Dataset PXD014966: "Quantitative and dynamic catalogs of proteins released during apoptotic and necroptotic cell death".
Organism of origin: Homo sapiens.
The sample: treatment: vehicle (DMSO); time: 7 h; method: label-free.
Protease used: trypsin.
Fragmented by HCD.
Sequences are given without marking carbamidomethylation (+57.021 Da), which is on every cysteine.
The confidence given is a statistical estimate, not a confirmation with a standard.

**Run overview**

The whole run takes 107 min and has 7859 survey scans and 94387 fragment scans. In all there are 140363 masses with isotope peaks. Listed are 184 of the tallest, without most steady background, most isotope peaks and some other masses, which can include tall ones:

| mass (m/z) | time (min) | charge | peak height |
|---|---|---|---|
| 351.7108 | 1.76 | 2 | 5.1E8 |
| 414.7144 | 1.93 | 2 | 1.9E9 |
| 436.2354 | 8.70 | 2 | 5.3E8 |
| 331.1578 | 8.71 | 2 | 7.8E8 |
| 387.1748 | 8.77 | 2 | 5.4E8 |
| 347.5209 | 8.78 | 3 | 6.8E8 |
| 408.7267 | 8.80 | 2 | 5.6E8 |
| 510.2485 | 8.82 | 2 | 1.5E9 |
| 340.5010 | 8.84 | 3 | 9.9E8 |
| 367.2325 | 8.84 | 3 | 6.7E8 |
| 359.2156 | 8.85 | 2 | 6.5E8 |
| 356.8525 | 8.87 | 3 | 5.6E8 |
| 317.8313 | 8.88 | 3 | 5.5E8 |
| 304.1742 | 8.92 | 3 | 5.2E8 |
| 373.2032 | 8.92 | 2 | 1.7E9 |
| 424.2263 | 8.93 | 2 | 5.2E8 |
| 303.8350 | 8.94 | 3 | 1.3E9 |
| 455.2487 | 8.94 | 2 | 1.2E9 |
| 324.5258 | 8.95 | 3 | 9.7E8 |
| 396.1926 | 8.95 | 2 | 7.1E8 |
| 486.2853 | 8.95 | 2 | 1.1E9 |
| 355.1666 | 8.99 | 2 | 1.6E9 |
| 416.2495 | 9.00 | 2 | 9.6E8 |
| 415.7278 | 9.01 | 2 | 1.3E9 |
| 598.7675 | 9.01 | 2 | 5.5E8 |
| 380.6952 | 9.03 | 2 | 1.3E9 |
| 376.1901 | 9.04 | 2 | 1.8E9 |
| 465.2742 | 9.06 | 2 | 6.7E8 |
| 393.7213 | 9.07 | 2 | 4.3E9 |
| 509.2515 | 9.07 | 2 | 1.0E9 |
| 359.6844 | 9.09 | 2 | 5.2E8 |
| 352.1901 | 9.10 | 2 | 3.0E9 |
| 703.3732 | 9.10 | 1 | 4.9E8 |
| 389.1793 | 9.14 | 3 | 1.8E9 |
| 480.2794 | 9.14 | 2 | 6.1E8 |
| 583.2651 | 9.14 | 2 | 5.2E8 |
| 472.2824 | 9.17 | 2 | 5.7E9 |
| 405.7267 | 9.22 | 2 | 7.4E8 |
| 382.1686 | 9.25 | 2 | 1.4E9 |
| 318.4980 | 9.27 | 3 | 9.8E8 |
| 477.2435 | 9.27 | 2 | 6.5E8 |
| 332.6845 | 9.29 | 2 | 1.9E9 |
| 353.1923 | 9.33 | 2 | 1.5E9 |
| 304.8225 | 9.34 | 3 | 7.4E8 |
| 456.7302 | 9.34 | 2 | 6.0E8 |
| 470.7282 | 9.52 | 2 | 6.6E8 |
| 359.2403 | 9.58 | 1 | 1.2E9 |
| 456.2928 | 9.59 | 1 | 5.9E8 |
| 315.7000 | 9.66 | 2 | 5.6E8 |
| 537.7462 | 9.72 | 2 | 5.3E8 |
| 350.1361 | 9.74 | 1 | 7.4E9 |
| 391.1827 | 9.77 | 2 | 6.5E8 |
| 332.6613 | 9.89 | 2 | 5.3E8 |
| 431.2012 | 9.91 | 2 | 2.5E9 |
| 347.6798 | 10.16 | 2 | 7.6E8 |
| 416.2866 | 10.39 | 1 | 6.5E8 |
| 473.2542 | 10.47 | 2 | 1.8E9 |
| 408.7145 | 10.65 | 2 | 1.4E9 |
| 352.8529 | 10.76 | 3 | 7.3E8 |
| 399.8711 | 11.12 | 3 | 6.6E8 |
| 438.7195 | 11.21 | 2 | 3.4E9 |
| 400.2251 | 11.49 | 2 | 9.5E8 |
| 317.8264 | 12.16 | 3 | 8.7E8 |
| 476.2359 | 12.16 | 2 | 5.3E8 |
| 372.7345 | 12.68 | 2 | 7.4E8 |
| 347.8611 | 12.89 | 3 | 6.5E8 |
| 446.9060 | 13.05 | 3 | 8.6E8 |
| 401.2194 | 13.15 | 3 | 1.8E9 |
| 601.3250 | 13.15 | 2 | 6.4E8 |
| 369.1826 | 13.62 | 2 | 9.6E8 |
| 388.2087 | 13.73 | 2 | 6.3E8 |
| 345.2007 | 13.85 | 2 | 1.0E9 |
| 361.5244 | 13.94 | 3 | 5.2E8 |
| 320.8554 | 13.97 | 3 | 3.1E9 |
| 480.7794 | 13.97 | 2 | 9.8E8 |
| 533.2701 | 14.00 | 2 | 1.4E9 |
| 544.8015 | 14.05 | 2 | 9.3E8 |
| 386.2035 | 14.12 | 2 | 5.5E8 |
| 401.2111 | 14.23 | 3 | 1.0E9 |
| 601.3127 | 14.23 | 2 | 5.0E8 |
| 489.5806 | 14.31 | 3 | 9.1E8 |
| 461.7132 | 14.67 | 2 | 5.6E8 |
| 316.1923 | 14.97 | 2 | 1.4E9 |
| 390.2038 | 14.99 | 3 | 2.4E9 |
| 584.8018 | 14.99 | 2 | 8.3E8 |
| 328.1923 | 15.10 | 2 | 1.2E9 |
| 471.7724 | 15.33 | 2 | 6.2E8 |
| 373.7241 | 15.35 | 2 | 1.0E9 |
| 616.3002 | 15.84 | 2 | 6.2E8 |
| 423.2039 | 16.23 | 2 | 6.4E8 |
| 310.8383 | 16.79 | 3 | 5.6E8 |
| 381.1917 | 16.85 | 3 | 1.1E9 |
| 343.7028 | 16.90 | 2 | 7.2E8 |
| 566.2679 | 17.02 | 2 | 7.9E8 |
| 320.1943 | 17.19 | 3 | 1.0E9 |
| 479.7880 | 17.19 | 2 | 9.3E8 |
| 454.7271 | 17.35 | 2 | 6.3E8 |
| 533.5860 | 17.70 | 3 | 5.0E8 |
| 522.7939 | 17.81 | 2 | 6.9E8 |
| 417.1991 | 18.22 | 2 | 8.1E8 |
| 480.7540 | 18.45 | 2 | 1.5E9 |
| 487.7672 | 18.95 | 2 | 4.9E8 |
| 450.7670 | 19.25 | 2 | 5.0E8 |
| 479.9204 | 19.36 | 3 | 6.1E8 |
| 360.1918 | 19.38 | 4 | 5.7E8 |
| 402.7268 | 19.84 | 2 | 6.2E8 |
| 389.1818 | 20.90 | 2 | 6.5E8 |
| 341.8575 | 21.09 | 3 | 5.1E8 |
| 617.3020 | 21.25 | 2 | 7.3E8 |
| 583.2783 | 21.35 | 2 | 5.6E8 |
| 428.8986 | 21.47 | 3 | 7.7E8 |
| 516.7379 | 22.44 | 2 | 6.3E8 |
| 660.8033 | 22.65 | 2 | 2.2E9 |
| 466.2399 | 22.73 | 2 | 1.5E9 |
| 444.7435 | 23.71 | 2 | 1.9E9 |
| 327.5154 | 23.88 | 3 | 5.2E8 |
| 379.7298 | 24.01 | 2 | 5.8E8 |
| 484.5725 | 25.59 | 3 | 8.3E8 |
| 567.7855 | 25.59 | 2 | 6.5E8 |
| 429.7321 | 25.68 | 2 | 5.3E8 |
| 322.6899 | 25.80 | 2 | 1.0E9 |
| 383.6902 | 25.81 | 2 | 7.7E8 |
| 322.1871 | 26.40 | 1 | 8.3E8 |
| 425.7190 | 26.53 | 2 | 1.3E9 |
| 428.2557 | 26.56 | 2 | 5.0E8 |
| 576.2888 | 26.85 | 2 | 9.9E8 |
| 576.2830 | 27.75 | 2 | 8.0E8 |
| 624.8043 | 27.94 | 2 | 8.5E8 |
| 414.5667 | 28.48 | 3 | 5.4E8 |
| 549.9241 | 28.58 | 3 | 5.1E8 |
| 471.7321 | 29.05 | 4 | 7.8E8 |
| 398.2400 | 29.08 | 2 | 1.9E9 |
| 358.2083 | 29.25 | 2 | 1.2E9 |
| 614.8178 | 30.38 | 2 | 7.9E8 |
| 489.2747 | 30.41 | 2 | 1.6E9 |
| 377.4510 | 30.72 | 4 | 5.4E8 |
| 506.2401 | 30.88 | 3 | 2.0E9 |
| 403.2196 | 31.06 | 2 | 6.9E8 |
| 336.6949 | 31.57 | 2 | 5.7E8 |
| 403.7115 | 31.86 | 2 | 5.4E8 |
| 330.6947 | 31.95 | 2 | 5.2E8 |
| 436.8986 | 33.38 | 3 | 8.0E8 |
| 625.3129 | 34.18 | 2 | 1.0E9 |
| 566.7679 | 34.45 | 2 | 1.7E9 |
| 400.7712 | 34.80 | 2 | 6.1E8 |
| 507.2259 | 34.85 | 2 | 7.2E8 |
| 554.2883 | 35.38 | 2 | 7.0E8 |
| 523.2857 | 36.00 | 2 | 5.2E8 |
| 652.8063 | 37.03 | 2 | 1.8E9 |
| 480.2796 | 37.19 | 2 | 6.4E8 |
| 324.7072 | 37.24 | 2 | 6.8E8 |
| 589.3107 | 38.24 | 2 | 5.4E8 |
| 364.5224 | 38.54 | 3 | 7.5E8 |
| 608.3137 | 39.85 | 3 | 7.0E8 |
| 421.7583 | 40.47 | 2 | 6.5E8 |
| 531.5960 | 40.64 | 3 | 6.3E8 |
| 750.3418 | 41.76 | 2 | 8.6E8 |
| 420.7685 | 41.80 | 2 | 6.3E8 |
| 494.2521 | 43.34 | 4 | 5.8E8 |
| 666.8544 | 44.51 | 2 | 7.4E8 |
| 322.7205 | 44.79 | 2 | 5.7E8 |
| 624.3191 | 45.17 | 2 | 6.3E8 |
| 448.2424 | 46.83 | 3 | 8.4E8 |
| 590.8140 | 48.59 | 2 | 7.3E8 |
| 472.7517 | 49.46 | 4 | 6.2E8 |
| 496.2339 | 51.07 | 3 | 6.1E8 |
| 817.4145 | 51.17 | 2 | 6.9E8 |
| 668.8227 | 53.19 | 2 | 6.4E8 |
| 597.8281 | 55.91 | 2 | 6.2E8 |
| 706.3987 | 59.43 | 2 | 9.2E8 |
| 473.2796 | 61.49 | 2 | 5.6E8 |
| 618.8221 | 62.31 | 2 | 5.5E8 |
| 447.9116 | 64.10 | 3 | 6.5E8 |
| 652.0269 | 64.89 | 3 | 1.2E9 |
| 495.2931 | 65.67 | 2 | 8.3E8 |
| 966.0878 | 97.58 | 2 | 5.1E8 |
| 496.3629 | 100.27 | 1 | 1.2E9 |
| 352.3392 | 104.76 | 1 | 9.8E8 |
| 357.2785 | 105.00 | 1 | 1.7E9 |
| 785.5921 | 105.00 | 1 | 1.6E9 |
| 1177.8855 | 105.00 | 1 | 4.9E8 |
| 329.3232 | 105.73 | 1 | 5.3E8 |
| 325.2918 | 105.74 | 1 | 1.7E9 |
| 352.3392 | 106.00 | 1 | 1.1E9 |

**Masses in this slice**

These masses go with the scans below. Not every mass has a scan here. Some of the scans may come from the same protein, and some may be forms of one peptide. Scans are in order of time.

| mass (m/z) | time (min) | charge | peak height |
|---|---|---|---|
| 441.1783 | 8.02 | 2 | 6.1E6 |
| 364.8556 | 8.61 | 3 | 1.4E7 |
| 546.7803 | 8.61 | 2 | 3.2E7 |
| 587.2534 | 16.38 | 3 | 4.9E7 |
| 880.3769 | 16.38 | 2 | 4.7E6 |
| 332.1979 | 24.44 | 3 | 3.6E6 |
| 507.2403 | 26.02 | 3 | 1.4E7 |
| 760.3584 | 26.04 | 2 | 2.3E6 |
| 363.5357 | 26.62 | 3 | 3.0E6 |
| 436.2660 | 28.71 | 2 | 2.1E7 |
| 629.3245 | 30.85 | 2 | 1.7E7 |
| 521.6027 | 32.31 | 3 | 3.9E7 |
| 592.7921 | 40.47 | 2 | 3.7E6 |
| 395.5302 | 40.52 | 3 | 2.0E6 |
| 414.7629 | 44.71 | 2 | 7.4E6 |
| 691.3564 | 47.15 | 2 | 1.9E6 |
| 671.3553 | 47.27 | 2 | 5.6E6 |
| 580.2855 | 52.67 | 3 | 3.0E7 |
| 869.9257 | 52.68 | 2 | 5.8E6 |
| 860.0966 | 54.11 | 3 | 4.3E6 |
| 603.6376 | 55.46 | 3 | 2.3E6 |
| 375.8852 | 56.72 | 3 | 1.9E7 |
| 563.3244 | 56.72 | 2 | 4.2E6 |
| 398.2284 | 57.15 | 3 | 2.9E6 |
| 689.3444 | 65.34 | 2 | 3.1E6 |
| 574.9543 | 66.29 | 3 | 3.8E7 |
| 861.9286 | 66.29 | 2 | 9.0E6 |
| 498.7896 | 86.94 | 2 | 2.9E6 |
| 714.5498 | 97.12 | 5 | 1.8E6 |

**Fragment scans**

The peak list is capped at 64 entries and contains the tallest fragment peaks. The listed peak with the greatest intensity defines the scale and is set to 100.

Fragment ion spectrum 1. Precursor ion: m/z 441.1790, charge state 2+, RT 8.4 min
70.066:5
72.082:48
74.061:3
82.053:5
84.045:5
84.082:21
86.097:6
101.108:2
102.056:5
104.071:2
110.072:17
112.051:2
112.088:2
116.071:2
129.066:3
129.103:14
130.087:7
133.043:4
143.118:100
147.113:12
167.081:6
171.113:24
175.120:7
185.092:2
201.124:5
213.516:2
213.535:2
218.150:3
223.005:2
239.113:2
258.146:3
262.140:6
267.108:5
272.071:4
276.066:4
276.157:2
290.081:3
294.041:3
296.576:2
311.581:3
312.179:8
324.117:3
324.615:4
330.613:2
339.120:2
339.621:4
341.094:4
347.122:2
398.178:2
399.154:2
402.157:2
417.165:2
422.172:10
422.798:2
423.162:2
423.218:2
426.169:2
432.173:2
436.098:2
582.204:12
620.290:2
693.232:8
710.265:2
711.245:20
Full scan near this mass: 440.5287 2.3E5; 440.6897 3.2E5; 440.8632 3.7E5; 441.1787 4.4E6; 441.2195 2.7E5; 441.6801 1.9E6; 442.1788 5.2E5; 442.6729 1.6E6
Labelled peaks: 143.118 -> a2, 72.082 -> imm. V, 171.113 -> b2, 84.082 -> imm. K-NH3, 711.245 -> y5, 129.103 -> y1-H2O, 147.113 -> y1, 582.204 -> y4, 422.172 -> y3, 693.232 -> y5-H2O, 130.087 -> y1-NH3, 262.140 -> y2, 102.056 -> imm. E, 84.045 -> imm. E-H2O, 272.071 -> int EC-H2O, 276.066 -> int CD, 133.043 -> imm. C(cam), 290.081 -> int EC, 432.173 -> prec-H2O 2+, 347.122 -> y5-H2O 2+, 101.108 -> imm. K, 436.098 -> int CCD
Putative peptide: AVECCDK - confident, 99%
Source protein: Peptidyl-prolyl cis-trans isomerase FKBP5 (FKBP5, Q13451)

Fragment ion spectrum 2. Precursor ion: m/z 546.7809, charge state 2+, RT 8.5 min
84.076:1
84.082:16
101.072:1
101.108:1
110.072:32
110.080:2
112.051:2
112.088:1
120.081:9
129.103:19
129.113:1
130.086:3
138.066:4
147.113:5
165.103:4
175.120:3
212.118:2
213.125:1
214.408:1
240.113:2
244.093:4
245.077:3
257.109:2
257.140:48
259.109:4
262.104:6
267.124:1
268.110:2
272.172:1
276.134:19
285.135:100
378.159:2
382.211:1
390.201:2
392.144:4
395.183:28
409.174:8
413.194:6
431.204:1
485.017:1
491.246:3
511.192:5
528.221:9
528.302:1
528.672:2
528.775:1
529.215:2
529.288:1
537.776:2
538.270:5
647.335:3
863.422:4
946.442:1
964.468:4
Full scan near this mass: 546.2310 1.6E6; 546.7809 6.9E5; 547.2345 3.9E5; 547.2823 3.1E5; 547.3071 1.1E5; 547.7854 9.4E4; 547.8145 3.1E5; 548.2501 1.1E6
Labelled peaks: 129.103 -> y1-H2O, 84.082 -> imm. K-NH3, 147.113 -> y1, 538.270 -> prec-NH3 2+, 964.468 -> y9, 863.422 -> y8, 491.246 -> y4, 130.086 -> y1-NH3, 647.335 -> y6, 537.776 -> prec-H2O 2+, 390.201 -> y3, 946.442 -> b9, 213.125 -> b2-NH3, 101.108 -> a1
Putative peptide: KTSEGVTNEK - probable, 90%
Source protein: Peptidyl-prolyl cis-trans isomerase FKBP5 (FKBP5, Q13451)

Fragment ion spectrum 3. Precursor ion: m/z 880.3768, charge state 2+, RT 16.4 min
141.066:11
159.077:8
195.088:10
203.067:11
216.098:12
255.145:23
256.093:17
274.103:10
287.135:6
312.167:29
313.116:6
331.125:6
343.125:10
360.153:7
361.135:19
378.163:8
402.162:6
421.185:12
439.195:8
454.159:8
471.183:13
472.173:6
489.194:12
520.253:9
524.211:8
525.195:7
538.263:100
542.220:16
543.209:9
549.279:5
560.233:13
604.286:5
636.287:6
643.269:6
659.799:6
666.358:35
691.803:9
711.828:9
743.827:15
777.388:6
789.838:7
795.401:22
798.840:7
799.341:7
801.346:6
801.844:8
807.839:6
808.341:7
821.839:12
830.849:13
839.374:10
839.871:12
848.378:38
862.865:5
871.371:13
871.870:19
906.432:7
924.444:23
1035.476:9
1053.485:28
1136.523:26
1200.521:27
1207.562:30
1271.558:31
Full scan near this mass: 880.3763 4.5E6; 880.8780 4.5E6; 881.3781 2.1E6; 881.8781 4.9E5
Labelled peaks: 538.263 -> y5, 848.378 -> prec-CH4SO 2+, 666.358 -> y6, 1271.558 -> y11, 1207.562 -> y11-CH4SO, 312.167 -> y3, 1053.485 -> y9, 1200.521 -> y10, 1136.523 -> y10-CH4SO, 255.145 -> y2, 924.444 -> y8, 795.401 -> y7, 361.135 -> b4, 871.870 -> prec-NH3 2+, 256.093 -> b3-H2O, 542.220 -> b6-H2O, 743.827 -> y13 2+, 871.371 -> prec-H2O 2+, 560.233 -> b6, 471.183 -> b5-H2O, 216.098 -> int SQ, 821.839 -> b15 2+, 489.194 -> b5, 421.185 -> int PEGH, 141.066 -> b2-H2O, 203.067 -> int DS, 195.088 -> int GH, 343.125 -> b4-H2O, 274.103 -> b3, 543.209 -> b6-NH3, 711.828 -> y13-CH4SO 2+, 520.253 -> y5-H2O, 1035.476 -> y9-H2O, 691.803 -> y12-NH3 2+, 159.077 -> b2, 801.844 -> y14 2+ M+1, 906.432 -> y8-H2O, 331.125 -> int DSQ, 801.346 -> y14 2+, 777.388 -> y7-H2O, 287.135 -> int SQA, 472.173 -> b5-NH3, 643.269 -> b7-CH4SO, 636.287 -> y11 2+, 313.116 -> int DSQ-H2O, 402.162 -> int DSQA, 604.286 -> y11-CH4SO 2+
Putative peptide: GTDSQAM(ox)EEEKPEGHV - confident, 99%
Source protein: Peptidyl-prolyl cis-trans isomerase FKBP5 (FKBP5, Q13451)

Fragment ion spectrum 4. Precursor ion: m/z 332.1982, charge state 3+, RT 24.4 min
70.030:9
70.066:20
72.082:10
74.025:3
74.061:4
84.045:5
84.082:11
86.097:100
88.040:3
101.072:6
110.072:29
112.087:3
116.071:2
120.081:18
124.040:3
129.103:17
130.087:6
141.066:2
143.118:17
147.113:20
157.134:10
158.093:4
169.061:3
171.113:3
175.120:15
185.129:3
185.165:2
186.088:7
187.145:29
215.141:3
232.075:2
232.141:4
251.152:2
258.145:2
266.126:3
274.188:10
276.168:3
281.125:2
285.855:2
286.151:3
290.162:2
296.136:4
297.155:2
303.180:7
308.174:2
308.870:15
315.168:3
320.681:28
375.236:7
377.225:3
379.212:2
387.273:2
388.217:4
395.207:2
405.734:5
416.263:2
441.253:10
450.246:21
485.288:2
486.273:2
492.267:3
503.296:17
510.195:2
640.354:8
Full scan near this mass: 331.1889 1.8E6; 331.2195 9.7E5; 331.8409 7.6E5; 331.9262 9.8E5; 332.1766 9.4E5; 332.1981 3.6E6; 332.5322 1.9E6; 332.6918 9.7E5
Labelled peaks: 86.097 -> imm. L/I, 110.072 -> imm. H, 320.681 -> y5 2+, 503.296 -> y4, 143.118 -> int GL-CO, 175.120 -> y1, 441.253 -> y8 2+, 72.082 -> imm. V, 157.134 -> a2, 640.354 -> y5, 375.236 -> y3, 101.072 -> imm. Q, 405.734 -> y7 2+, 84.045 -> imm. Q-NH3, 158.093 -> y1-NH3, 74.061 -> imm. T, 377.225 -> y6 2+, 185.129 -> b2, 171.113 -> int GL, 276.168 -> y2, 112.087 -> imm. R-NH3, 266.126 -> int HQ, 486.273 -> y4-NH3, 251.152 -> int LH, 379.212 -> int LHQ, 308.174 -> int GLH, 485.288 -> y4-H2O
Putative peptide: LAGLHQVTR - confident, 99%
Source protein: Ribonuclease P protein subunit p25 (RPP25, Q9BUL9)

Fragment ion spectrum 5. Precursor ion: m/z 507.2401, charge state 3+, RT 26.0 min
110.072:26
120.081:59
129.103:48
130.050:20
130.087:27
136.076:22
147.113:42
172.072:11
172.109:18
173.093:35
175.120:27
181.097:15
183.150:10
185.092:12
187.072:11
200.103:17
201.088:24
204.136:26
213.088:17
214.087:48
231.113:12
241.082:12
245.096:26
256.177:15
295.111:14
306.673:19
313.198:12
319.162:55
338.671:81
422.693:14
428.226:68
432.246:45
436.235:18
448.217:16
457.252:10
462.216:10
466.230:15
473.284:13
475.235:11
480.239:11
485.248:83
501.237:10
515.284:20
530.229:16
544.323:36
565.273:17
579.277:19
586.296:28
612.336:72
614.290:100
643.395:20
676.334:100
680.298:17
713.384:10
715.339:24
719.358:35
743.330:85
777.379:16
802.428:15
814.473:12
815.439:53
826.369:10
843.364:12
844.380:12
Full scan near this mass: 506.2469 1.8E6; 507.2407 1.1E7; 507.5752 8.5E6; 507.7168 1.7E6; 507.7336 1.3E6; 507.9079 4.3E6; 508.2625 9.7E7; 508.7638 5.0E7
Labelled peaks: 676.334 -> y6, 614.290 -> b6, 743.330 -> b7, 485.248 -> b5, 338.671 -> y6 2+, 612.336 -> y6-CH4SO, 428.226 -> b4, 319.162 -> y3, 129.103 -> y1-H2O, 432.246 -> y4, 147.113 -> y1, 586.296 -> a6, 130.087 -> y1-NH3, 245.096 -> int PM(ox), 715.339 -> a7, 515.284 -> y5-CH4SO, 579.277 -> y5, 306.673 -> y6-CH4SO 2+, 530.229 -> int PM(ox)IGD, 777.379 -> y7, 256.177 -> b2, 422.693 -> b8 2+, 844.380 -> b8, 313.198 -> b3, 187.072 -> int GE, 826.369 -> b8-H2O, 501.237 -> prec-H2O 3+, 713.384 -> y7-CH4SO, 457.252 -> a5, 462.216 -> b9-H2O 2+
Putative peptide: RVGN(deam)GEETPM(ox)IGDK - confident, 98%
Source protein: Peptidyl-prolyl cis-trans isomerase FKBP5 (FKBP5, Q13451)

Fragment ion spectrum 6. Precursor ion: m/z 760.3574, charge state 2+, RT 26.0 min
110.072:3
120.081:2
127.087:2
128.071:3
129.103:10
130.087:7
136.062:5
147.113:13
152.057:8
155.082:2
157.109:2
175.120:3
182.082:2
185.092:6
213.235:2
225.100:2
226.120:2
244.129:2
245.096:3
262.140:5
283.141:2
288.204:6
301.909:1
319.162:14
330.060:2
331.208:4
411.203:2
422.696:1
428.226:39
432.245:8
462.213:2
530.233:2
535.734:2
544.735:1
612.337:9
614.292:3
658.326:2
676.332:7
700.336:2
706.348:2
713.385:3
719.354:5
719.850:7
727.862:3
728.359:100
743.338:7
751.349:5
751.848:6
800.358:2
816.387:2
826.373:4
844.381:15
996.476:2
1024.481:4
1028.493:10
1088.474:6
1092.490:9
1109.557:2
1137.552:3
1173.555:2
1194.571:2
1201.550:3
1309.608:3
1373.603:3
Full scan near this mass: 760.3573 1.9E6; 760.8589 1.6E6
Same neutral mass as scan 5, in a different charge state and at about the same time. The peaks in common include scan 5's b6, b7, b8, b8 2+, y1, y3, y4 and y6.
Labelled peaks: 728.359 -> prec-CH4SO 2+, 428.226 -> b4, 844.381 -> b8, 319.162 -> y3, 147.113 -> y1, 1028.493 -> y10-CH4SO, 129.103 -> y1-H2O, 1092.490 -> y10, 612.337 -> y6-CH4SO, 432.245 -> y4, 676.332 -> y6, 743.338 -> b7, 130.087 -> y1-NH3, 1088.474 -> b10, 751.848 -> prec-NH3 2+, 751.349 -> prec-H2O 2+, 262.140 -> y2, 826.373 -> b8-H2O, 1309.608 -> b13-CH4SO, 1373.603 -> b13, 614.292 -> b6, 713.385 -> y7-CH4SO, 245.096 -> int PM(ox), 1137.552 -> b11-CH4SO, 1201.550 -> b11, 816.387 -> a8, 530.233 -> int PM(ox)IGD, 658.326 -> y6-H2O, 1173.555 -> a11, 411.203 -> b4-NH3, 1194.571 -> b12-CH4SO, 535.734 -> b10-H2O 2+, 462.213 -> b9-H2O 2+, 244.129 -> y2-H2O, 544.735 -> b10 2+, 422.696 -> b8 2+
Putative peptide: RVGN(deam)GEETPM(ox)IGDK - confident, 98%
Source protein: Peptidyl-prolyl cis-trans isomerase FKBP5 (FKBP5, Q13451)

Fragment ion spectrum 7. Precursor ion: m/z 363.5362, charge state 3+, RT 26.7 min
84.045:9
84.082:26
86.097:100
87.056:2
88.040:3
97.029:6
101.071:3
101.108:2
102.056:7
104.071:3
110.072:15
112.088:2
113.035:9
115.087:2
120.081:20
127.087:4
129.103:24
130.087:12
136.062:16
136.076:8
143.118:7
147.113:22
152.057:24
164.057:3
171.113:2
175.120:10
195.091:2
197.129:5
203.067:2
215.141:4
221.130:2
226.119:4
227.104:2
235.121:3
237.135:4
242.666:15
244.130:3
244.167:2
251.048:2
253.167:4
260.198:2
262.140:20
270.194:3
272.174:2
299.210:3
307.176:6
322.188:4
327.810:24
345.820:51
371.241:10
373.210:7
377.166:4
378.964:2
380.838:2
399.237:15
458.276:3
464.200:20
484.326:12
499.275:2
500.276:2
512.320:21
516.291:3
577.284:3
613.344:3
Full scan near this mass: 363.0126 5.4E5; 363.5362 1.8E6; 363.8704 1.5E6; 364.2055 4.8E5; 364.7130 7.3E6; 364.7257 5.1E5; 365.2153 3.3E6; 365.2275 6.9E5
Labelled peaks: 86.097 -> imm. L/I, 84.082 -> imm. K-NH3, 129.103 -> y1-H2O, 147.113 -> y1, 512.320 -> b4, 464.200 -> y4, 262.140 -> y2, 399.237 -> b3, 130.087 -> y1-NH3, 484.326 -> a4, 371.241 -> a3, 84.045 -> imm. E-H2O, 102.056 -> imm. E, 253.167 -> b2-NH3, 127.087 -> b2-NH3 2+, 377.166 -> y3, 577.284 -> y5, 270.194 -> b2, 88.040 -> imm. D, 244.130 -> y2-H2O, 112.088 -> imm. R-NH3, 101.108 -> imm. K
Putative peptide: IREILSDDK - confident, 99%
Source protein: CLIP-associating protein 1 (CLASP1, Q7Z460) (or a close relative)

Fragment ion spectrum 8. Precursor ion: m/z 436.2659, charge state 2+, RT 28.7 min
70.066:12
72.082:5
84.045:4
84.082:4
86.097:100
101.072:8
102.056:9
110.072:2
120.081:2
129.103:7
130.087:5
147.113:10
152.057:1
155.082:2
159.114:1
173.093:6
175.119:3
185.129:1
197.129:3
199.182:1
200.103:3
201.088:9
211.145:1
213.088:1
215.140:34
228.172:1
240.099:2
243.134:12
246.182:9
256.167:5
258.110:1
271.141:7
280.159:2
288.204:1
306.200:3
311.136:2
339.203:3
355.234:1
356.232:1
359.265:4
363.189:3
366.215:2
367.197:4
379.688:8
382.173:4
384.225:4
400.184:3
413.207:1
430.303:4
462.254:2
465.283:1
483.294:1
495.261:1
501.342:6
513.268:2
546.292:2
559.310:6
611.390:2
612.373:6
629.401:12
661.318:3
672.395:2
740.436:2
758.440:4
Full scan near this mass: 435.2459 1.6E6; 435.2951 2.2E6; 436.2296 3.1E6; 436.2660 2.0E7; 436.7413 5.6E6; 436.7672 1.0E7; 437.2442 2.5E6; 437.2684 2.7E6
Labelled peaks: 86.097 -> imm. L/I, 215.140 -> a2, 243.134 -> b2, 629.401 -> y6, 147.113 -> y1, 246.182 -> y2, 102.056 -> imm. E, 101.072 -> imm. Q, 271.141 -> int QAA, 129.103 -> y1-H2O, 612.373 -> y6-NH3, 501.342 -> y5, 130.087 -> y1-NH3, 72.082 -> imm. V, 256.167 -> int AAI, 84.082 -> imm. K-NH3, 84.045 -> imm. E-H2O, 758.440 -> y7, 359.265 -> y3, 384.225 -> int QAAI, 430.303 -> y4, 200.103 -> int QA, 400.184 -> int EQAA, 240.099 -> int EQ-H2O, 513.268 -> b5, 740.436 -> y7-H2O, 355.234 -> int AAIV, 228.172 -> y2-H2O, 258.110 -> int EQ, 495.261 -> b5-H2O, 185.129 -> int AI
Putative peptide: LEQAAIVK - confident, 99%
Source protein: Peptidyl-prolyl cis-trans isomerase FKBP5 (FKBP5, Q13451)

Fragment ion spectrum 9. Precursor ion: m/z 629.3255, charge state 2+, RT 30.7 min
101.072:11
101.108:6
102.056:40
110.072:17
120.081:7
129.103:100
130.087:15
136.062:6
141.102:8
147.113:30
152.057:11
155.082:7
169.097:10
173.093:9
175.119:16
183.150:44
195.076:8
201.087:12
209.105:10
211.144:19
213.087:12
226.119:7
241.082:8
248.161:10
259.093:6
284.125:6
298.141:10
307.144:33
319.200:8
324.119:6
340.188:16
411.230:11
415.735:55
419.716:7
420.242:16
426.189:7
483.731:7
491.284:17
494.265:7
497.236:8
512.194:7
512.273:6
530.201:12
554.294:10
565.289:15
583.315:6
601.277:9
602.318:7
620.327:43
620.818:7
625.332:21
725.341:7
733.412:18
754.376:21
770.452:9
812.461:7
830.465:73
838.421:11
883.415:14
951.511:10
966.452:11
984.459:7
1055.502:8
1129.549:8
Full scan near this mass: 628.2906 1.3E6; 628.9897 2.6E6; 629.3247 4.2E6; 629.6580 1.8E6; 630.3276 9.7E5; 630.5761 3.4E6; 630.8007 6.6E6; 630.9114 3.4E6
Labelled peaks: 129.103 -> y1-H2O, 620.327 -> prec-H2O 2+, 102.056 -> imm. E, 307.144 -> y2, 147.113 -> y1, 110.072 -> imm. H, 130.087 -> y1-NH3, 838.421 -> b7, 169.097 -> b2-NH3, 951.511 -> b8, 298.141 -> b3-NH3, 1055.502 -> y8-NH3, 1129.549 -> y9, 419.716 -> b7 2+, 725.341 -> b6, 620.818 -> prec-NH3 2+, 101.108 -> a1
Putative peptide: KGEICHLLCK - confident, 99%
Source protein: Peptidyl-prolyl cis-trans isomerase FKBP5 (FKBP5, Q13451)

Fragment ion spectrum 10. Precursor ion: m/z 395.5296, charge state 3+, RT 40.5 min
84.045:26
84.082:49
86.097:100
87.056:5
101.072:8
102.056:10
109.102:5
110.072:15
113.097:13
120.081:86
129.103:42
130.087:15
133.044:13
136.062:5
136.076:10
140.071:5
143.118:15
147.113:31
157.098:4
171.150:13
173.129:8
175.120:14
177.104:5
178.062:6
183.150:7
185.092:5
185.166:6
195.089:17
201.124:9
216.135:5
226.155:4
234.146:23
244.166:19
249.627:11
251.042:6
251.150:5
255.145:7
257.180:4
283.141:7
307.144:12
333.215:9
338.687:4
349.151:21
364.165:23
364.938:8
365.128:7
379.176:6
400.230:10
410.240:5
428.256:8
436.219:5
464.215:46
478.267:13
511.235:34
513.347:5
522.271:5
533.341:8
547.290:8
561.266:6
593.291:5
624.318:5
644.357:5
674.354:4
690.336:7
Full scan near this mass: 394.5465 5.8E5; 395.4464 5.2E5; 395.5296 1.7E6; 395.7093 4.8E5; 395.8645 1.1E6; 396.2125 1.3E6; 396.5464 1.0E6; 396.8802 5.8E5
Labelled peaks: 86.097 -> imm. L/I, 120.081 -> imm. F, 84.082 -> imm. K-NH3, 464.215 -> b4, 129.103 -> y1-H2O, 511.235 -> y4, 147.113 -> y1, 364.165 -> y3, 130.087 -> y1-NH3, 133.044 -> imm. C(cam), 307.144 -> y2, 136.076 -> imm. Y, 365.128 -> int FGC, 283.141 -> b3-H2O, 561.266 -> b5, 436.219 -> a4, 624.318 -> y5, 674.354 -> b6
Putative peptide: KGDYPLFGCK - confident, 99%
Source protein: mRNA cap guanine-N(7) methyltransferase (RNMT, O43148)

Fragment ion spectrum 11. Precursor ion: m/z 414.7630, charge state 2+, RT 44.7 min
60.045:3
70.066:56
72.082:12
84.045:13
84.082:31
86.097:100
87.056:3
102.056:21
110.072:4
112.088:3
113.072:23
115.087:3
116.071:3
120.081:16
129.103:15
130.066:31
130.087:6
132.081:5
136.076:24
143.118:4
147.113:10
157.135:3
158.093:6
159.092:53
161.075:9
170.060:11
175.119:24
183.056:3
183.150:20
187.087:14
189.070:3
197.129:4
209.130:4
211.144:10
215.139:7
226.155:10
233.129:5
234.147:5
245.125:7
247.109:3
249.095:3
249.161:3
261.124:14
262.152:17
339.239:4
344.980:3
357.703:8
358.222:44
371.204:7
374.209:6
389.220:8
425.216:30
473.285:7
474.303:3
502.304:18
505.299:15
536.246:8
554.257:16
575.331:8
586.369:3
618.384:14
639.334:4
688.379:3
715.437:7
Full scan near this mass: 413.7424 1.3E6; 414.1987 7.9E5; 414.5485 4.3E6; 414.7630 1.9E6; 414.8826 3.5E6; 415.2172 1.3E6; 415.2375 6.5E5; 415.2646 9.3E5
Labelled peaks: 86.097 -> imm. L/I, 70.066 -> imm. P, 358.222 -> y7 2+, 84.082 -> imm. K-NH3, 183.150 -> a2, 129.103 -> y1-H2O, 505.299 -> y5, 618.384 -> y6, 147.113 -> y1, 211.144 -> b2, 715.437 -> y7, 130.087 -> y1-NH3, 234.147 -> y2, 60.045 -> imm. S
Putative peptide: LPLGTLSK - likely, 75%
Source protein: mRNA cap guanine-N(7) methyltransferase (RNMT, O43148), if the peptide is right

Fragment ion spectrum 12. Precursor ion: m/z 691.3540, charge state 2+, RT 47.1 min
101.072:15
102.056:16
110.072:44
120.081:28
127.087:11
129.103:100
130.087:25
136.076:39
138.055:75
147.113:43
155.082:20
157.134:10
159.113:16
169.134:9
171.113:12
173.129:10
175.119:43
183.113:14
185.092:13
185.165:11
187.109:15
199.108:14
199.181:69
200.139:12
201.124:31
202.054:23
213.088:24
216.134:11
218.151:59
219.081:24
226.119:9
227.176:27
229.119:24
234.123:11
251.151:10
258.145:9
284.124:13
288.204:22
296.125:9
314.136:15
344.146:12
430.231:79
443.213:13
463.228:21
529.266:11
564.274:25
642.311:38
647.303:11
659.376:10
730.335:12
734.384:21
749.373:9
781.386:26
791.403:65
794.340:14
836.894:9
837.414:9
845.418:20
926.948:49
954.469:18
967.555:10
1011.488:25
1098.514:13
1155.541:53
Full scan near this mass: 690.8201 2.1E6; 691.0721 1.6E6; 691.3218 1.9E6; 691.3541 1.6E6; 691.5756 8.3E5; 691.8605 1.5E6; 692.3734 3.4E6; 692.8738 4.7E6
Labelled peaks: 199.181 -> a2, 791.403 -> y9, 1155.541 -> y13, 175.119 -> y1, 136.076 -> imm. Y, 227.176 -> b2, 564.274 -> y6, 1011.488 -> y11, 463.228 -> y5, 734.384 -> y8, 954.469 -> y10, 1098.514 -> y12, 258.145 -> int LGS
Putative peptide: LLGSGYGGLTGGSSR - confident, 99%
Source protein: CLIP-associating protein 1 (CLASP1, Q7Z460)

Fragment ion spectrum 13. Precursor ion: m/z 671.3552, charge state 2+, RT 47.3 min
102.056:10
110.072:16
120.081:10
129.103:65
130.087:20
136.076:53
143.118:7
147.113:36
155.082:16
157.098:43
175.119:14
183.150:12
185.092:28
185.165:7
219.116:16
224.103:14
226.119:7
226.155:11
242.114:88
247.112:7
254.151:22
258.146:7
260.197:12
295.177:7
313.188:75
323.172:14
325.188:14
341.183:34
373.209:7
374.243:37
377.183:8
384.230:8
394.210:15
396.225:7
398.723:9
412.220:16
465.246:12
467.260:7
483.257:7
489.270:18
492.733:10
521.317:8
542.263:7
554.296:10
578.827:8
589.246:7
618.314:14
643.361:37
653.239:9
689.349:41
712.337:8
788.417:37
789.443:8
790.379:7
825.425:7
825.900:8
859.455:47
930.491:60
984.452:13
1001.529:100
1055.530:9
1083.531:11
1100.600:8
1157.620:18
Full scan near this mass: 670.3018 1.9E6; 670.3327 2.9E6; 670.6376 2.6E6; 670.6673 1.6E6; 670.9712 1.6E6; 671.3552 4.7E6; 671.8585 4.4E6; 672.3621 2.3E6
Labelled peaks: 1001.529 -> y11, 242.114 -> b3, 313.188 -> a4, 129.103 -> y1-H2O, 930.491 -> y10, 859.455 -> y9, 157.098 -> a2, 689.349 -> y7, 788.417 -> y8, 374.243 -> y4, 147.113 -> y1, 341.183 -> b4, 185.092 -> b2, 254.151 -> int PGV, 130.087 -> y1-NH3, 489.270 -> y5, 1157.620 -> y13, 155.082 -> int PG, 412.220 -> b5, 394.210 -> b5-H2O, 618.314 -> y6, 325.188 -> int PGVA, 323.172 -> b4-H2O, 224.103 -> b3-H2O, 260.197 -> y2, 465.246 -> b6-H2O, 102.056 -> imm. E, 554.296 -> b7, 1100.600 -> y12, 396.225 -> int PGVAA, 483.257 -> b6, 467.260 -> int PGVAAA
Putative peptide: SPGVAAAVAEDGGLK - confident, 99%
Source protein: DCN1-like protein 5 (DCUN1D5, Q9BTE7)

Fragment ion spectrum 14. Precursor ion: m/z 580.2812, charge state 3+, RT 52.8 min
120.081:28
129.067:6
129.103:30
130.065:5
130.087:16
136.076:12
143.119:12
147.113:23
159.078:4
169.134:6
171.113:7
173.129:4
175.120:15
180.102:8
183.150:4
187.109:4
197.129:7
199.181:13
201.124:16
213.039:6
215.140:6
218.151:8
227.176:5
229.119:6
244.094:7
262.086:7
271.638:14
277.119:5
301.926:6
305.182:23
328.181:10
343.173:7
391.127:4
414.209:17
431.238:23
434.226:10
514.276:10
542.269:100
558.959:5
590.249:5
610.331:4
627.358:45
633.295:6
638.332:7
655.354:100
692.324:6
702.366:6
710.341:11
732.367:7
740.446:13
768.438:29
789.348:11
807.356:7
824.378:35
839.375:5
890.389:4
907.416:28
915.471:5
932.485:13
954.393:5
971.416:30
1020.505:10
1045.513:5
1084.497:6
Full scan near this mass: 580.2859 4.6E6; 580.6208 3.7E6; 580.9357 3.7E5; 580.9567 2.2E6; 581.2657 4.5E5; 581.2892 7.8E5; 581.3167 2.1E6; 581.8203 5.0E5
Labelled peaks: 542.269 -> b5, 655.354 -> b6, 627.358 -> a6, 824.378 -> y7, 129.103 -> y1-H2O, 971.416 -> y8, 768.438 -> b7, 907.416 -> y8-CH4SO, 120.081 -> imm. F, 305.182 -> y3, 147.113 -> y1, 414.209 -> b4, 130.087 -> y1-NH3, 201.124 -> y2-NH3, 271.638 -> b5 2+, 740.446 -> a7, 199.181 -> int LL-CO, 710.341 -> y6, 514.276 -> a5, 1020.505 -> y9-CH4SO, 434.226 -> y4, 328.181 -> b6 2+, 218.151 -> y2, 262.086 -> int M(ox)N, 343.173 -> b3, 244.094 -> int NE, 638.332 -> b6-NH3, 807.356 -> y7-NH3, 1084.497 -> y9, 692.324 -> y6-H2O, 915.471 -> b8, 954.393 -> y8-NH3, 227.176 -> int LL, 277.119 -> int EF, 391.127 -> int M(ox)NE, 159.078 -> int SA
Putative peptide: RGEAQLLM(ox)NEFESAK - probable, 90%
Source protein: Peptidyl-prolyl cis-trans isomerase FKBP5 (FKBP5, Q13451)

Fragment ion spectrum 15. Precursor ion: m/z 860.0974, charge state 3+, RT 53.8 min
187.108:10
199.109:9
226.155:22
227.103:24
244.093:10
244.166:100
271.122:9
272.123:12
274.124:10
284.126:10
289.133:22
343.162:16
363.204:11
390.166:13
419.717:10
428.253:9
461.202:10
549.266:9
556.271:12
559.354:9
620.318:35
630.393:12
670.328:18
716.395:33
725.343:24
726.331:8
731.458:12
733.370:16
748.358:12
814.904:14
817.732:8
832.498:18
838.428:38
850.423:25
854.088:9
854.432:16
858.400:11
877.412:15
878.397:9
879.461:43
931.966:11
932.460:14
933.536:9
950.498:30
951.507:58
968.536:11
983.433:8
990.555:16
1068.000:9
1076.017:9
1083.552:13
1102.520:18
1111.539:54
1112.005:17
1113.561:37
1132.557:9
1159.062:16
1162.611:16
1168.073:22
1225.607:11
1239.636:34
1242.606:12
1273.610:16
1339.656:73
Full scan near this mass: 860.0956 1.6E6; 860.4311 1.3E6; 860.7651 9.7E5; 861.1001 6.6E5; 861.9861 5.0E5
Relative to scan 9, the neutral mass is about 1320.63 Da heavier. Shared peaks include scan 9's b6, b7, b7 2+ and b8.
Labelled peaks: 244.166 -> y2, 1339.656 -> y13, 951.507 -> b8, 1111.539 -> b9, 879.461 -> y9, 838.428 -> b7, 1113.561 -> y11, 620.318 -> b10 2+, 1239.636 -> b10, 716.395 -> y8, 950.498 -> y10, 850.423 -> b14 2+, 227.103 -> int PE, 725.343 -> b6, 289.133 -> int CK, 1168.073 -> b21 2+, 226.155 -> y2-H2O, 1102.520 -> b20-H2O 2+, 670.328 -> y13 2+, 733.370 -> b12 2+, 1159.062 -> b21-H2O 2+, 854.432 -> prec-NH3 3+, 814.904 -> b13 2+, 1083.552 -> a9, 390.166 -> int PEY, 556.271 -> b9 2+, 1242.606 -> y12, 1225.607 -> y22 2+, 274.124 -> int IC, 419.717 -> b7 2+, 461.202 -> int PEYA, 199.109 -> int PE-CO, 428.253 -> b4, 1076.017 -> y19 2+, 854.088 -> prec-H2O 3+, 1068.000 -> b19 2+, 1132.557 -> y20 2+
Putative peptide: KGEICHLLCKPEYAYGSAGSLPK - confident, 99%
Source protein: Peptidyl-prolyl cis-trans isomerase FKBP5 (FKBP5, Q13451)

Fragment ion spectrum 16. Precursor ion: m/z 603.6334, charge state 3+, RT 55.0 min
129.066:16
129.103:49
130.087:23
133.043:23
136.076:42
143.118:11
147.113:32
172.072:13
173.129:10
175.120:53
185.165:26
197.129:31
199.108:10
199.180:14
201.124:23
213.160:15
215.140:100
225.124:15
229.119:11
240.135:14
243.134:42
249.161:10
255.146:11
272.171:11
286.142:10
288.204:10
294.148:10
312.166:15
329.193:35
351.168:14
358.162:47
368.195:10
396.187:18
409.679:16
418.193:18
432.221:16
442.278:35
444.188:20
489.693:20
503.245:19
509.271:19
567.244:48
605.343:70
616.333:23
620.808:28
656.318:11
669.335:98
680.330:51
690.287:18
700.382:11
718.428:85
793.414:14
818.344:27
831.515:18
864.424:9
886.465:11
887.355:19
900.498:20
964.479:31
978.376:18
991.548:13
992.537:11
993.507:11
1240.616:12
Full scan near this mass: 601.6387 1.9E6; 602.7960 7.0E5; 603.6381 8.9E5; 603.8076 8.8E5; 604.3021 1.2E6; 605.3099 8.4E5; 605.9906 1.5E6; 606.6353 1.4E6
Labelled peaks: 718.428 -> y6, 605.343 -> y5, 175.120 -> y1, 680.330 -> y11-H2O 2+, 136.076 -> imm. Y, 329.193 -> y3, 442.278 -> y4, 818.344 -> b6, 133.043 -> imm. C(cam), 489.693 -> b7 2+, 690.287 -> b5, 831.515 -> y7, 978.376 -> b7, 409.679 -> b6 2+, 312.166 -> y3-NH3, 991.548 -> y8, 272.171 -> y2, 255.146 -> y2-NH3
Putative peptide: M(ox)QREEQCILYLGPR - confident, 99%
Source protein: Peptidyl-prolyl cis-trans isomerase FKBP5 (FKBP5, Q13451)

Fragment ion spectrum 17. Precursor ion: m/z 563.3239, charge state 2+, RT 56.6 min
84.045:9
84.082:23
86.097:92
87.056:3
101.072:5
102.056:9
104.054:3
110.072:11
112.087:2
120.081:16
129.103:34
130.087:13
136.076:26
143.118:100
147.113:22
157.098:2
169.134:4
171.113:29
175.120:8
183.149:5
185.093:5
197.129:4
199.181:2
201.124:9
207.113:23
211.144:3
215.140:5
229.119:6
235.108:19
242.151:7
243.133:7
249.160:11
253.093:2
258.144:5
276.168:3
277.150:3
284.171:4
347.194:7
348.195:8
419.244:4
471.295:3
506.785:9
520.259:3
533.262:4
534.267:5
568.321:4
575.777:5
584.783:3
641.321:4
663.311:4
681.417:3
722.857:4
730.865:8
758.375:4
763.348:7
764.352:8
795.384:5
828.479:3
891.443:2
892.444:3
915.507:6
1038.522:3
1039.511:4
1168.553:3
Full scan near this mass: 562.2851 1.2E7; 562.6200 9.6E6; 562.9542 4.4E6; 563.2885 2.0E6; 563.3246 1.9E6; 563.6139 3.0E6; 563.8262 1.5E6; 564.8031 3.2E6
Labelled peaks: 86.097 -> imm. L/I, 129.103 -> y1-H2O, 84.082 -> imm. K-NH3, 147.113 -> y1, 120.081 -> imm. F, 130.087 -> y1-NH3, 110.072 -> imm. H, 506.785 -> y9 2+, 348.195 -> int SFL, 915.507 -> y8, 183.149 -> a2, 568.321 -> y5, 284.171 -> y2, 211.144 -> b2, 87.056 -> imm. N, 828.479 -> y7
Putative peptide: LPSFLANVHK - confident, 99%
Source protein: N-acetylgalactosamine kinase (GALK2, Q01415)

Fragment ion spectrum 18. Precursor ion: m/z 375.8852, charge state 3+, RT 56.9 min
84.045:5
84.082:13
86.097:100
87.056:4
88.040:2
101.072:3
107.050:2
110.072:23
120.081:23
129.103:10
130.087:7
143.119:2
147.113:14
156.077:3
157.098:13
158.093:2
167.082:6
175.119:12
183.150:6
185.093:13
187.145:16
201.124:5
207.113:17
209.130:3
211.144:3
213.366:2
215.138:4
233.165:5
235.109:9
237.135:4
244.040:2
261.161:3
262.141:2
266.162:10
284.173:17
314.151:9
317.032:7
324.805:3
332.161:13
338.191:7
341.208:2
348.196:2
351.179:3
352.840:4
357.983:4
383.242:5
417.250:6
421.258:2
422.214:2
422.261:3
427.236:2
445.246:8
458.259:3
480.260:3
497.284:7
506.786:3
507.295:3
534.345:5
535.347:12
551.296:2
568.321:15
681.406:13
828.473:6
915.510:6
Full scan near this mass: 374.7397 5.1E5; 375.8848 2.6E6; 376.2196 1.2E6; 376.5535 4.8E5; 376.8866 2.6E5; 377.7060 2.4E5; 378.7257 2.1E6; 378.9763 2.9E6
The same neutral mass as scan 17, in a different charge state and at about the same time. Recurring here: that scan's b2, y1, y2, y5, y7, y8 and y9 2+.
Labelled peaks: 86.097 -> imm. L/I, 120.081 -> imm. F, 110.072 -> imm. H, 207.113 -> int SF-CO, 284.173 -> y2, 568.321 -> y5, 147.113 -> y1, 185.093 -> int PS, 157.098 -> int PS-CO, 84.082 -> imm. K-NH3, 332.161 -> int PSF, 681.406 -> y6, 129.103 -> y1-H2O, 266.162 -> y2-H2O, 235.109 -> int SF, 314.151 -> int PSF-H2O, 445.246 -> b4, 497.284 -> y4, 130.087 -> y1-NH3, 338.191 -> y9 3+, 915.510 -> y8, 417.250 -> a4, 828.473 -> y7, 183.150 -> a2, 167.082 -> int PS-H2O, 233.165 -> int FL-CO, 383.242 -> y3, 237.135 -> int VH, 87.056 -> imm. N, 480.260 -> y4-NH3, 211.144 -> b2, 261.161 -> int FL, 506.786 -> y9 2+, 458.259 -> y8 2+, 351.179 -> int NVH, 551.296 -> y5-NH3, 427.236 -> b4-H2O, 348.196 -> int SFL, 422.214 -> int ANVH, 341.208 -> y6 2+
Putative peptide: LPSFLANVHK - confident, 99%
Source protein: N-acetylgalactosamine kinase (GALK2, Q01415)

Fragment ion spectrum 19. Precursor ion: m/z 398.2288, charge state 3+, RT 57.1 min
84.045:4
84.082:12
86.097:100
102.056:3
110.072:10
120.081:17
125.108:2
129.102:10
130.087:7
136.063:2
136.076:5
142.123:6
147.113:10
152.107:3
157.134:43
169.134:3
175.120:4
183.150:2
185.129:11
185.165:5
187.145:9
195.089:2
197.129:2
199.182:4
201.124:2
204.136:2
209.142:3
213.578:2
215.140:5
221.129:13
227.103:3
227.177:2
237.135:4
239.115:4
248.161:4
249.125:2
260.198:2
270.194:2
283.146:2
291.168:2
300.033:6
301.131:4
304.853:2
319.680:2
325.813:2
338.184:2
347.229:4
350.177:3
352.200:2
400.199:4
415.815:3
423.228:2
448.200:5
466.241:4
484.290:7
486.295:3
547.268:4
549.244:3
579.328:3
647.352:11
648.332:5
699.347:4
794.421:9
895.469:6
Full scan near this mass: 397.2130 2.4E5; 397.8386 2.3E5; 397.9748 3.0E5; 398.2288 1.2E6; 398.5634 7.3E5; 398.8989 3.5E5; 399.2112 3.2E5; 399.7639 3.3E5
Labelled peaks: 86.097 -> imm. L/I, 157.134 -> a2, 120.081 -> imm. F, 221.129 -> int TF-CO, 84.082 -> imm. K-NH3, 647.352 -> y5, 185.129 -> b2, 129.102 -> y1-H2O, 110.072 -> imm. H, 147.113 -> y1, 187.145 -> int LT-CO, 794.421 -> y6, 484.290 -> y4, 130.087 -> y1-NH3, 895.469 -> y7, 136.076 -> imm. Y, 215.140 -> int LT, 448.200 -> int FYH, 199.182 -> int LL-CO, 248.161 -> y2, 237.135 -> int HV, 400.199 -> int YHV, 301.131 -> int YH, 347.229 -> y3, 547.268 -> int FYHV, 549.244 -> int TFYH, 209.142 -> int HV-CO, 197.129 -> int LT-H2O, 249.125 -> int TF, 201.124 -> int VT, 338.184 -> int HVT, 227.177 -> int LL
Putative peptide: ALLTFYHVTK - confident, 99%
Source protein: Importin-11 (IPO11, Q9UI26)

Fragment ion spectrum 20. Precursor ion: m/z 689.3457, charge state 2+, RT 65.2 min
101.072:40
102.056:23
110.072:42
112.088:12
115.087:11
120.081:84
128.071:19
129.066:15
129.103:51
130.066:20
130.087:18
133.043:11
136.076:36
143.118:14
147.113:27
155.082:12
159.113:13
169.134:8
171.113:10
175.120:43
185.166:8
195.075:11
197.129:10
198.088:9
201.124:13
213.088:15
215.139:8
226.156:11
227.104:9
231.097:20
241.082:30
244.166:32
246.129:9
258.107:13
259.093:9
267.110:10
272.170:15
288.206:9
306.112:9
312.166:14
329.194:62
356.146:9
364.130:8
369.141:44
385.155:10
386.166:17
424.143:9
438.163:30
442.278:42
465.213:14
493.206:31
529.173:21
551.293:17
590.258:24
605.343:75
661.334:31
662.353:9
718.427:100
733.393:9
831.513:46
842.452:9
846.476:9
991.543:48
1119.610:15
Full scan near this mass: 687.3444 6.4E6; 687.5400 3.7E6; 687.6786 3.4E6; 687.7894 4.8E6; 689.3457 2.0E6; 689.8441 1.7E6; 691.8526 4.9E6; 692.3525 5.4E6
Relative to scan 16, the neutral mass is about 431.20 Da lighter. The peaks in common include that scan's y1, y2, y3, y4, y5, y6, y7 and y8. Shifted by that mass: scan 16's b5 to 259.093 (b2 here).
Labelled peaks: 718.427 -> y6, 605.343 -> y5, 329.194 -> y3, 991.543 -> y8, 831.513 -> y7, 369.141 -> b3-H2O, 175.120 -> y1, 442.278 -> y4, 101.072 -> imm. Q, 136.076 -> imm. Y, 241.082 -> b2-H2O, 102.056 -> a1, 529.173 -> b4-H2O, 231.097 -> a2, 272.170 -> y2, 1119.610 -> y9, 143.118 -> int LG-CO, 312.166 -> y3-NH3, 258.107 -> int EQ, 155.082 -> int GP, 112.088 -> imm. R-NH3, 133.043 -> imm. C(cam), 171.113 -> int LG, 259.093 -> b2
Putative peptide: EEQCILYLGPR - confident, 99%
Source protein: Peptidyl-prolyl cis-trans isomerase FKBP5 (FKBP5, Q13451)

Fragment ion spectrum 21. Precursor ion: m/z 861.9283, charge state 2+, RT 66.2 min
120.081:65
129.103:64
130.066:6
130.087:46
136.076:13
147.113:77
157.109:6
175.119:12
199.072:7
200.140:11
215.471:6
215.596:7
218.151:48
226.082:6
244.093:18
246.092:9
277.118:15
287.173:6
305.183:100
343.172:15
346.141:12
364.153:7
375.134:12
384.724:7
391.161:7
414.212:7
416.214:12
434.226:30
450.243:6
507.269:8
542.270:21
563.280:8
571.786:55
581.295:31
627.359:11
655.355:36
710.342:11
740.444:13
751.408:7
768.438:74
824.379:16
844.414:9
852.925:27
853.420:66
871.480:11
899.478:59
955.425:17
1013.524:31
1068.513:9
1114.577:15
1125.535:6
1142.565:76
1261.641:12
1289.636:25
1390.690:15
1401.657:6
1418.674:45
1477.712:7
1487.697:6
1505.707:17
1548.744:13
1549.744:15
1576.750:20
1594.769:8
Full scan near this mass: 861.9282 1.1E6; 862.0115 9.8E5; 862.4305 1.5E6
Against scan 14, this peptide measures about 15.98 Da lighter. The peaks in common include that scan's b6, b7, y1, y2, y3, y4, y6 and y7. Moved by the same mass: scan 14's b8 to 899.478, y8 to 955.425, y9 to 1068.513.
Labelled peaks: 305.183 -> y3, 147.113 -> y1, 1142.565 -> b10, 768.438 -> b7, 853.420 -> prec-NH3 2+, 120.081 -> imm. F, 129.103 -> y1-H2O, 899.478 -> b8, 571.786 -> b10 2+, 218.151 -> y2, 130.087 -> y1-NH3, 1418.674 -> b12, 655.355 -> b6, 1013.524 -> b9, 581.295 -> y5, 434.226 -> y4, 852.925 -> prec-H2O 2+, 1289.636 -> b11, 542.270 -> b5, 1576.750 -> b14, 244.093 -> int NE, 1505.707 -> b13, 955.425 -> y8, 824.379 -> y7, 1114.577 -> a10, 1390.690 -> a12, 343.172 -> b3, 277.118 -> int EF, 1549.744 -> y14-H2O M+1, 740.444 -> a7, 1548.744 -> y14-H2O, 346.141 -> int FES-H2O, 375.134 -> int MNE, 416.214 -> y4-H2O, 1261.641 -> a11, 710.342 -> y6, 200.140 -> y2-H2O, 627.359 -> a6, 871.480 -> a8, 1068.513 -> y9, 246.092 -> int MN, 563.280 -> y5-H2O, 507.269 -> b9 2+, 364.153 -> int FES, 384.724 -> b7 2+, 751.408 -> b7-NH3, 414.212 -> b4, 391.161 -> int NEF, 1477.712 -> a13, 1125.535 -> b10-NH3, 450.243 -> b8 2+, 1487.697 -> b13-H2O, 226.082 -> int NE-H2O, 287.173 -> y3-H2O, 1401.657 -> b12-NH3
Putative peptide: RGEAQLLMNEFESAK - confident, 99%
Source protein: Peptidyl-prolyl cis-trans isomerase FKBP5 (FKBP5, Q13451)

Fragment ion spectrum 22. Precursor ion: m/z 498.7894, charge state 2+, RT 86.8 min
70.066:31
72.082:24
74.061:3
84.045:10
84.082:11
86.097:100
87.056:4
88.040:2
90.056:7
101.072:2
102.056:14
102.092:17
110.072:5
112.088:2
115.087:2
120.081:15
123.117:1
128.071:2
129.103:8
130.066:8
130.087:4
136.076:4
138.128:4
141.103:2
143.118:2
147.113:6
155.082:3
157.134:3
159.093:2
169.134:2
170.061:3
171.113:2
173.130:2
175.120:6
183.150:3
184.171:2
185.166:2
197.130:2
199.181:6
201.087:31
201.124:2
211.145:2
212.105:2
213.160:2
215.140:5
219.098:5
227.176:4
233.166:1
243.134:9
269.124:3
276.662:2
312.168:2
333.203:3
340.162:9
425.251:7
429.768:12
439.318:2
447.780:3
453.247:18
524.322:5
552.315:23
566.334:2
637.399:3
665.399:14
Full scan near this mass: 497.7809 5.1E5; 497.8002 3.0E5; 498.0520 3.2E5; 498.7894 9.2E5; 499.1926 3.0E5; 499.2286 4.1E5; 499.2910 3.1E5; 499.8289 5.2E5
Labelled peaks: 86.097 -> imm. L/I, 70.066 -> imm. P, 201.087 -> y2-H2O, 72.082 -> imm. V, 552.315 -> b7, 453.247 -> b6, 102.056 -> imm. E, 665.399 -> b8, 84.045 -> imm. E-H2O, 243.134 -> int LE, 340.162 -> b5, 425.251 -> a6, 90.056 -> y1, 199.181 -> int LL-CO, 219.098 -> y2, 215.140 -> int LE-CO, 524.322 -> a7, 227.176 -> int LL, 269.124 -> b4, 155.082 -> b2, 312.168 -> a5, 185.166 -> int LV-CO, 212.105 -> b3, 213.160 -> int LV
Putative peptide: PGGGALVLLEA - confident, 99%
Source protein: N-acetylgalactosamine kinase (GALK2, Q01415)

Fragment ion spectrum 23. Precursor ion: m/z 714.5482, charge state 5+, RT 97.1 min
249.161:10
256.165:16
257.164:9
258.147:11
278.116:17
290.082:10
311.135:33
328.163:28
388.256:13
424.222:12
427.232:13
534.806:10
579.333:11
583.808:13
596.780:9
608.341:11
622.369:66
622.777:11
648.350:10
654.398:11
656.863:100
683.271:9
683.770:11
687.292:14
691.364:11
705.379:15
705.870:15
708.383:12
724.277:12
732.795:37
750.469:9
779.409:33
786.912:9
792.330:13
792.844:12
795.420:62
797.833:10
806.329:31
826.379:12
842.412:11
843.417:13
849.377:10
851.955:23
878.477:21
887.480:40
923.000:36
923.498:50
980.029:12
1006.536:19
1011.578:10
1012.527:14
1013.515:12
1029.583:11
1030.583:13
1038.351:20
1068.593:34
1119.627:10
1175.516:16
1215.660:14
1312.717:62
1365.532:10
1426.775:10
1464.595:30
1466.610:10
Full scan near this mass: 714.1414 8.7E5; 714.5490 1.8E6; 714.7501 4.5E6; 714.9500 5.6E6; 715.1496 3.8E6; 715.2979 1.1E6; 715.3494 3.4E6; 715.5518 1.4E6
Labelled peaks: 656.863 -> y11 2+, 622.369 -> y5, 1312.717 -> y11, 795.420 -> y13 2+, 923.498 -> y16 2+ M+1, 887.480 -> y15 2+, 732.795 -> b12 2+, 923.000 -> y16 2+, 1068.593 -> y9, 311.135 -> b3-NH3, 806.329 -> b13 2+, 1464.595 -> b12, 328.163 -> b3, 851.955 -> y14 2+, 278.116 -> int YN, 1175.516 -> b10, 256.165 -> int LAA, 705.379 -> y12-NH3 2+, 1215.660 -> y10, 427.232 -> b4, 388.256 -> y3, 826.379 -> b7, 724.277 -> b12-NH3 2+, 608.341 -> y10 2+, 258.147 -> y2-NH3, 1011.578 -> y8, 648.350 -> y11-NH3 2+, 290.082 -> int CE, 534.806 -> y9 2+, 1426.775 -> y12, 750.469 -> y6, 257.164 -> y2-H2O, 786.912 -> y13-NH3 2+
Putative peptide: VNNVFDHFSDCEFLAALYNPFGNFKPHLQK - confident, 99%
Source protein: Tumor necrosis factor alpha-induced protein 8 (TNFAIP8, O95379)

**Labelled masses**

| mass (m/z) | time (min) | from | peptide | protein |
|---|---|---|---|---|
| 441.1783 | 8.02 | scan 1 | AVECCDK | FKBP5 |
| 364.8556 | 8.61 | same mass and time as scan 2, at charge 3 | KTSEGVTNEK | FKBP5 |
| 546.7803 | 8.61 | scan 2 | KTSEGVTNEK | FKBP5 |
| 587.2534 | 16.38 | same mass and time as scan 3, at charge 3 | GTDSQAM(ox)EEEKPEGHV | FKBP5 |
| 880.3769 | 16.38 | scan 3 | GTDSQAM(ox)EEEKPEGHV | FKBP5 |
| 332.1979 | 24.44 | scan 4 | LAGLHQVTR | RPP25 |
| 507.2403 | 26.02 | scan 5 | RVGN(deam)GEETPM(ox)IGDK | FKBP5 |
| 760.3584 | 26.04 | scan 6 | RVGN(deam)GEETPM(ox)IGDK | FKBP5 |
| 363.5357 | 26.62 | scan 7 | IREILSDDK | CLASP1 (or a close relative) |
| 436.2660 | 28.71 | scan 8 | LEQAAIVK | FKBP5 |
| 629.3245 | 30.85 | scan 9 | KGEICHLLCK | FKBP5 |
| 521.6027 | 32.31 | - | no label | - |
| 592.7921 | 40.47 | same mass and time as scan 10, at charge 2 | KGDYPLFGCK | RNMT |
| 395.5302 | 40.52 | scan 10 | KGDYPLFGCK | RNMT |
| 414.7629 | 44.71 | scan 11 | LPLGTLSK (uncertain) | RNMT, if the peptide is right |
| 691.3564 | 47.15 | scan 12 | LLGSGYGGLTGGSSR | CLASP1 |
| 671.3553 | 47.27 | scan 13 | SPGVAAAVAEDGGLK | DCUN1D5 |
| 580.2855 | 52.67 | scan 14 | RGEAQLLM(ox)NEFESAK | FKBP5 |
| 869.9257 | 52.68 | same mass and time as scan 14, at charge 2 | RGEAQLLM(ox)NEFESAK | FKBP5 |
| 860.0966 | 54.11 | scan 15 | KGEICHLLCKPEYAYGSAGSLPK | FKBP5 |
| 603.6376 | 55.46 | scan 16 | M(ox)QREEQCILYLGPR | FKBP5 |
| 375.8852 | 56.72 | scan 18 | LPSFLANVHK | GALK2 |
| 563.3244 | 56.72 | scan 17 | LPSFLANVHK | GALK2 |
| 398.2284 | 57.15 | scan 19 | ALLTFYHVTK | IPO11 |
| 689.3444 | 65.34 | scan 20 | EEQCILYLGPR | FKBP5 |
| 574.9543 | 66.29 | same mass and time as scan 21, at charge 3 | RGEAQLLMNEFESAK | FKBP5 |
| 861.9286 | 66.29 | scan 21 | RGEAQLLMNEFESAK | FKBP5 |
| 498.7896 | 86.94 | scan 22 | PGGGALVLLEA | GALK2 |
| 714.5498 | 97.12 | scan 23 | VNNVFDHFSDCEFLAALYNPFGNFKPHLQK | TNFAIP8 |

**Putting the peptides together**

- Scans 1, 2, 3, 5, 6, 8, 9, 14, 15, 16, 20 and 21: 10 peptides of Peptidyl-prolyl cis-trans isomerase FKBP5 (FKBP5, Q13451). These scans cover residues 39-52, 99-121, 209-222, 265-272, 336-342, 357-371 and 432-457 of its 457 residues.
- Scans 7 and 12: 2 peptides of CLIP-associating protein 1 (CLASP1, Q7Z460). These scans cover residues 327-335 and 692-706 of its 1538 residues. 1 of the peptides could also come from a close relative.
- Scans 17, 18 and 22: 2 peptides of N-acetylgalactosamine kinase (GALK2, Q01415). These scans cover residues 417-426 and 448-458 of its 458 residues.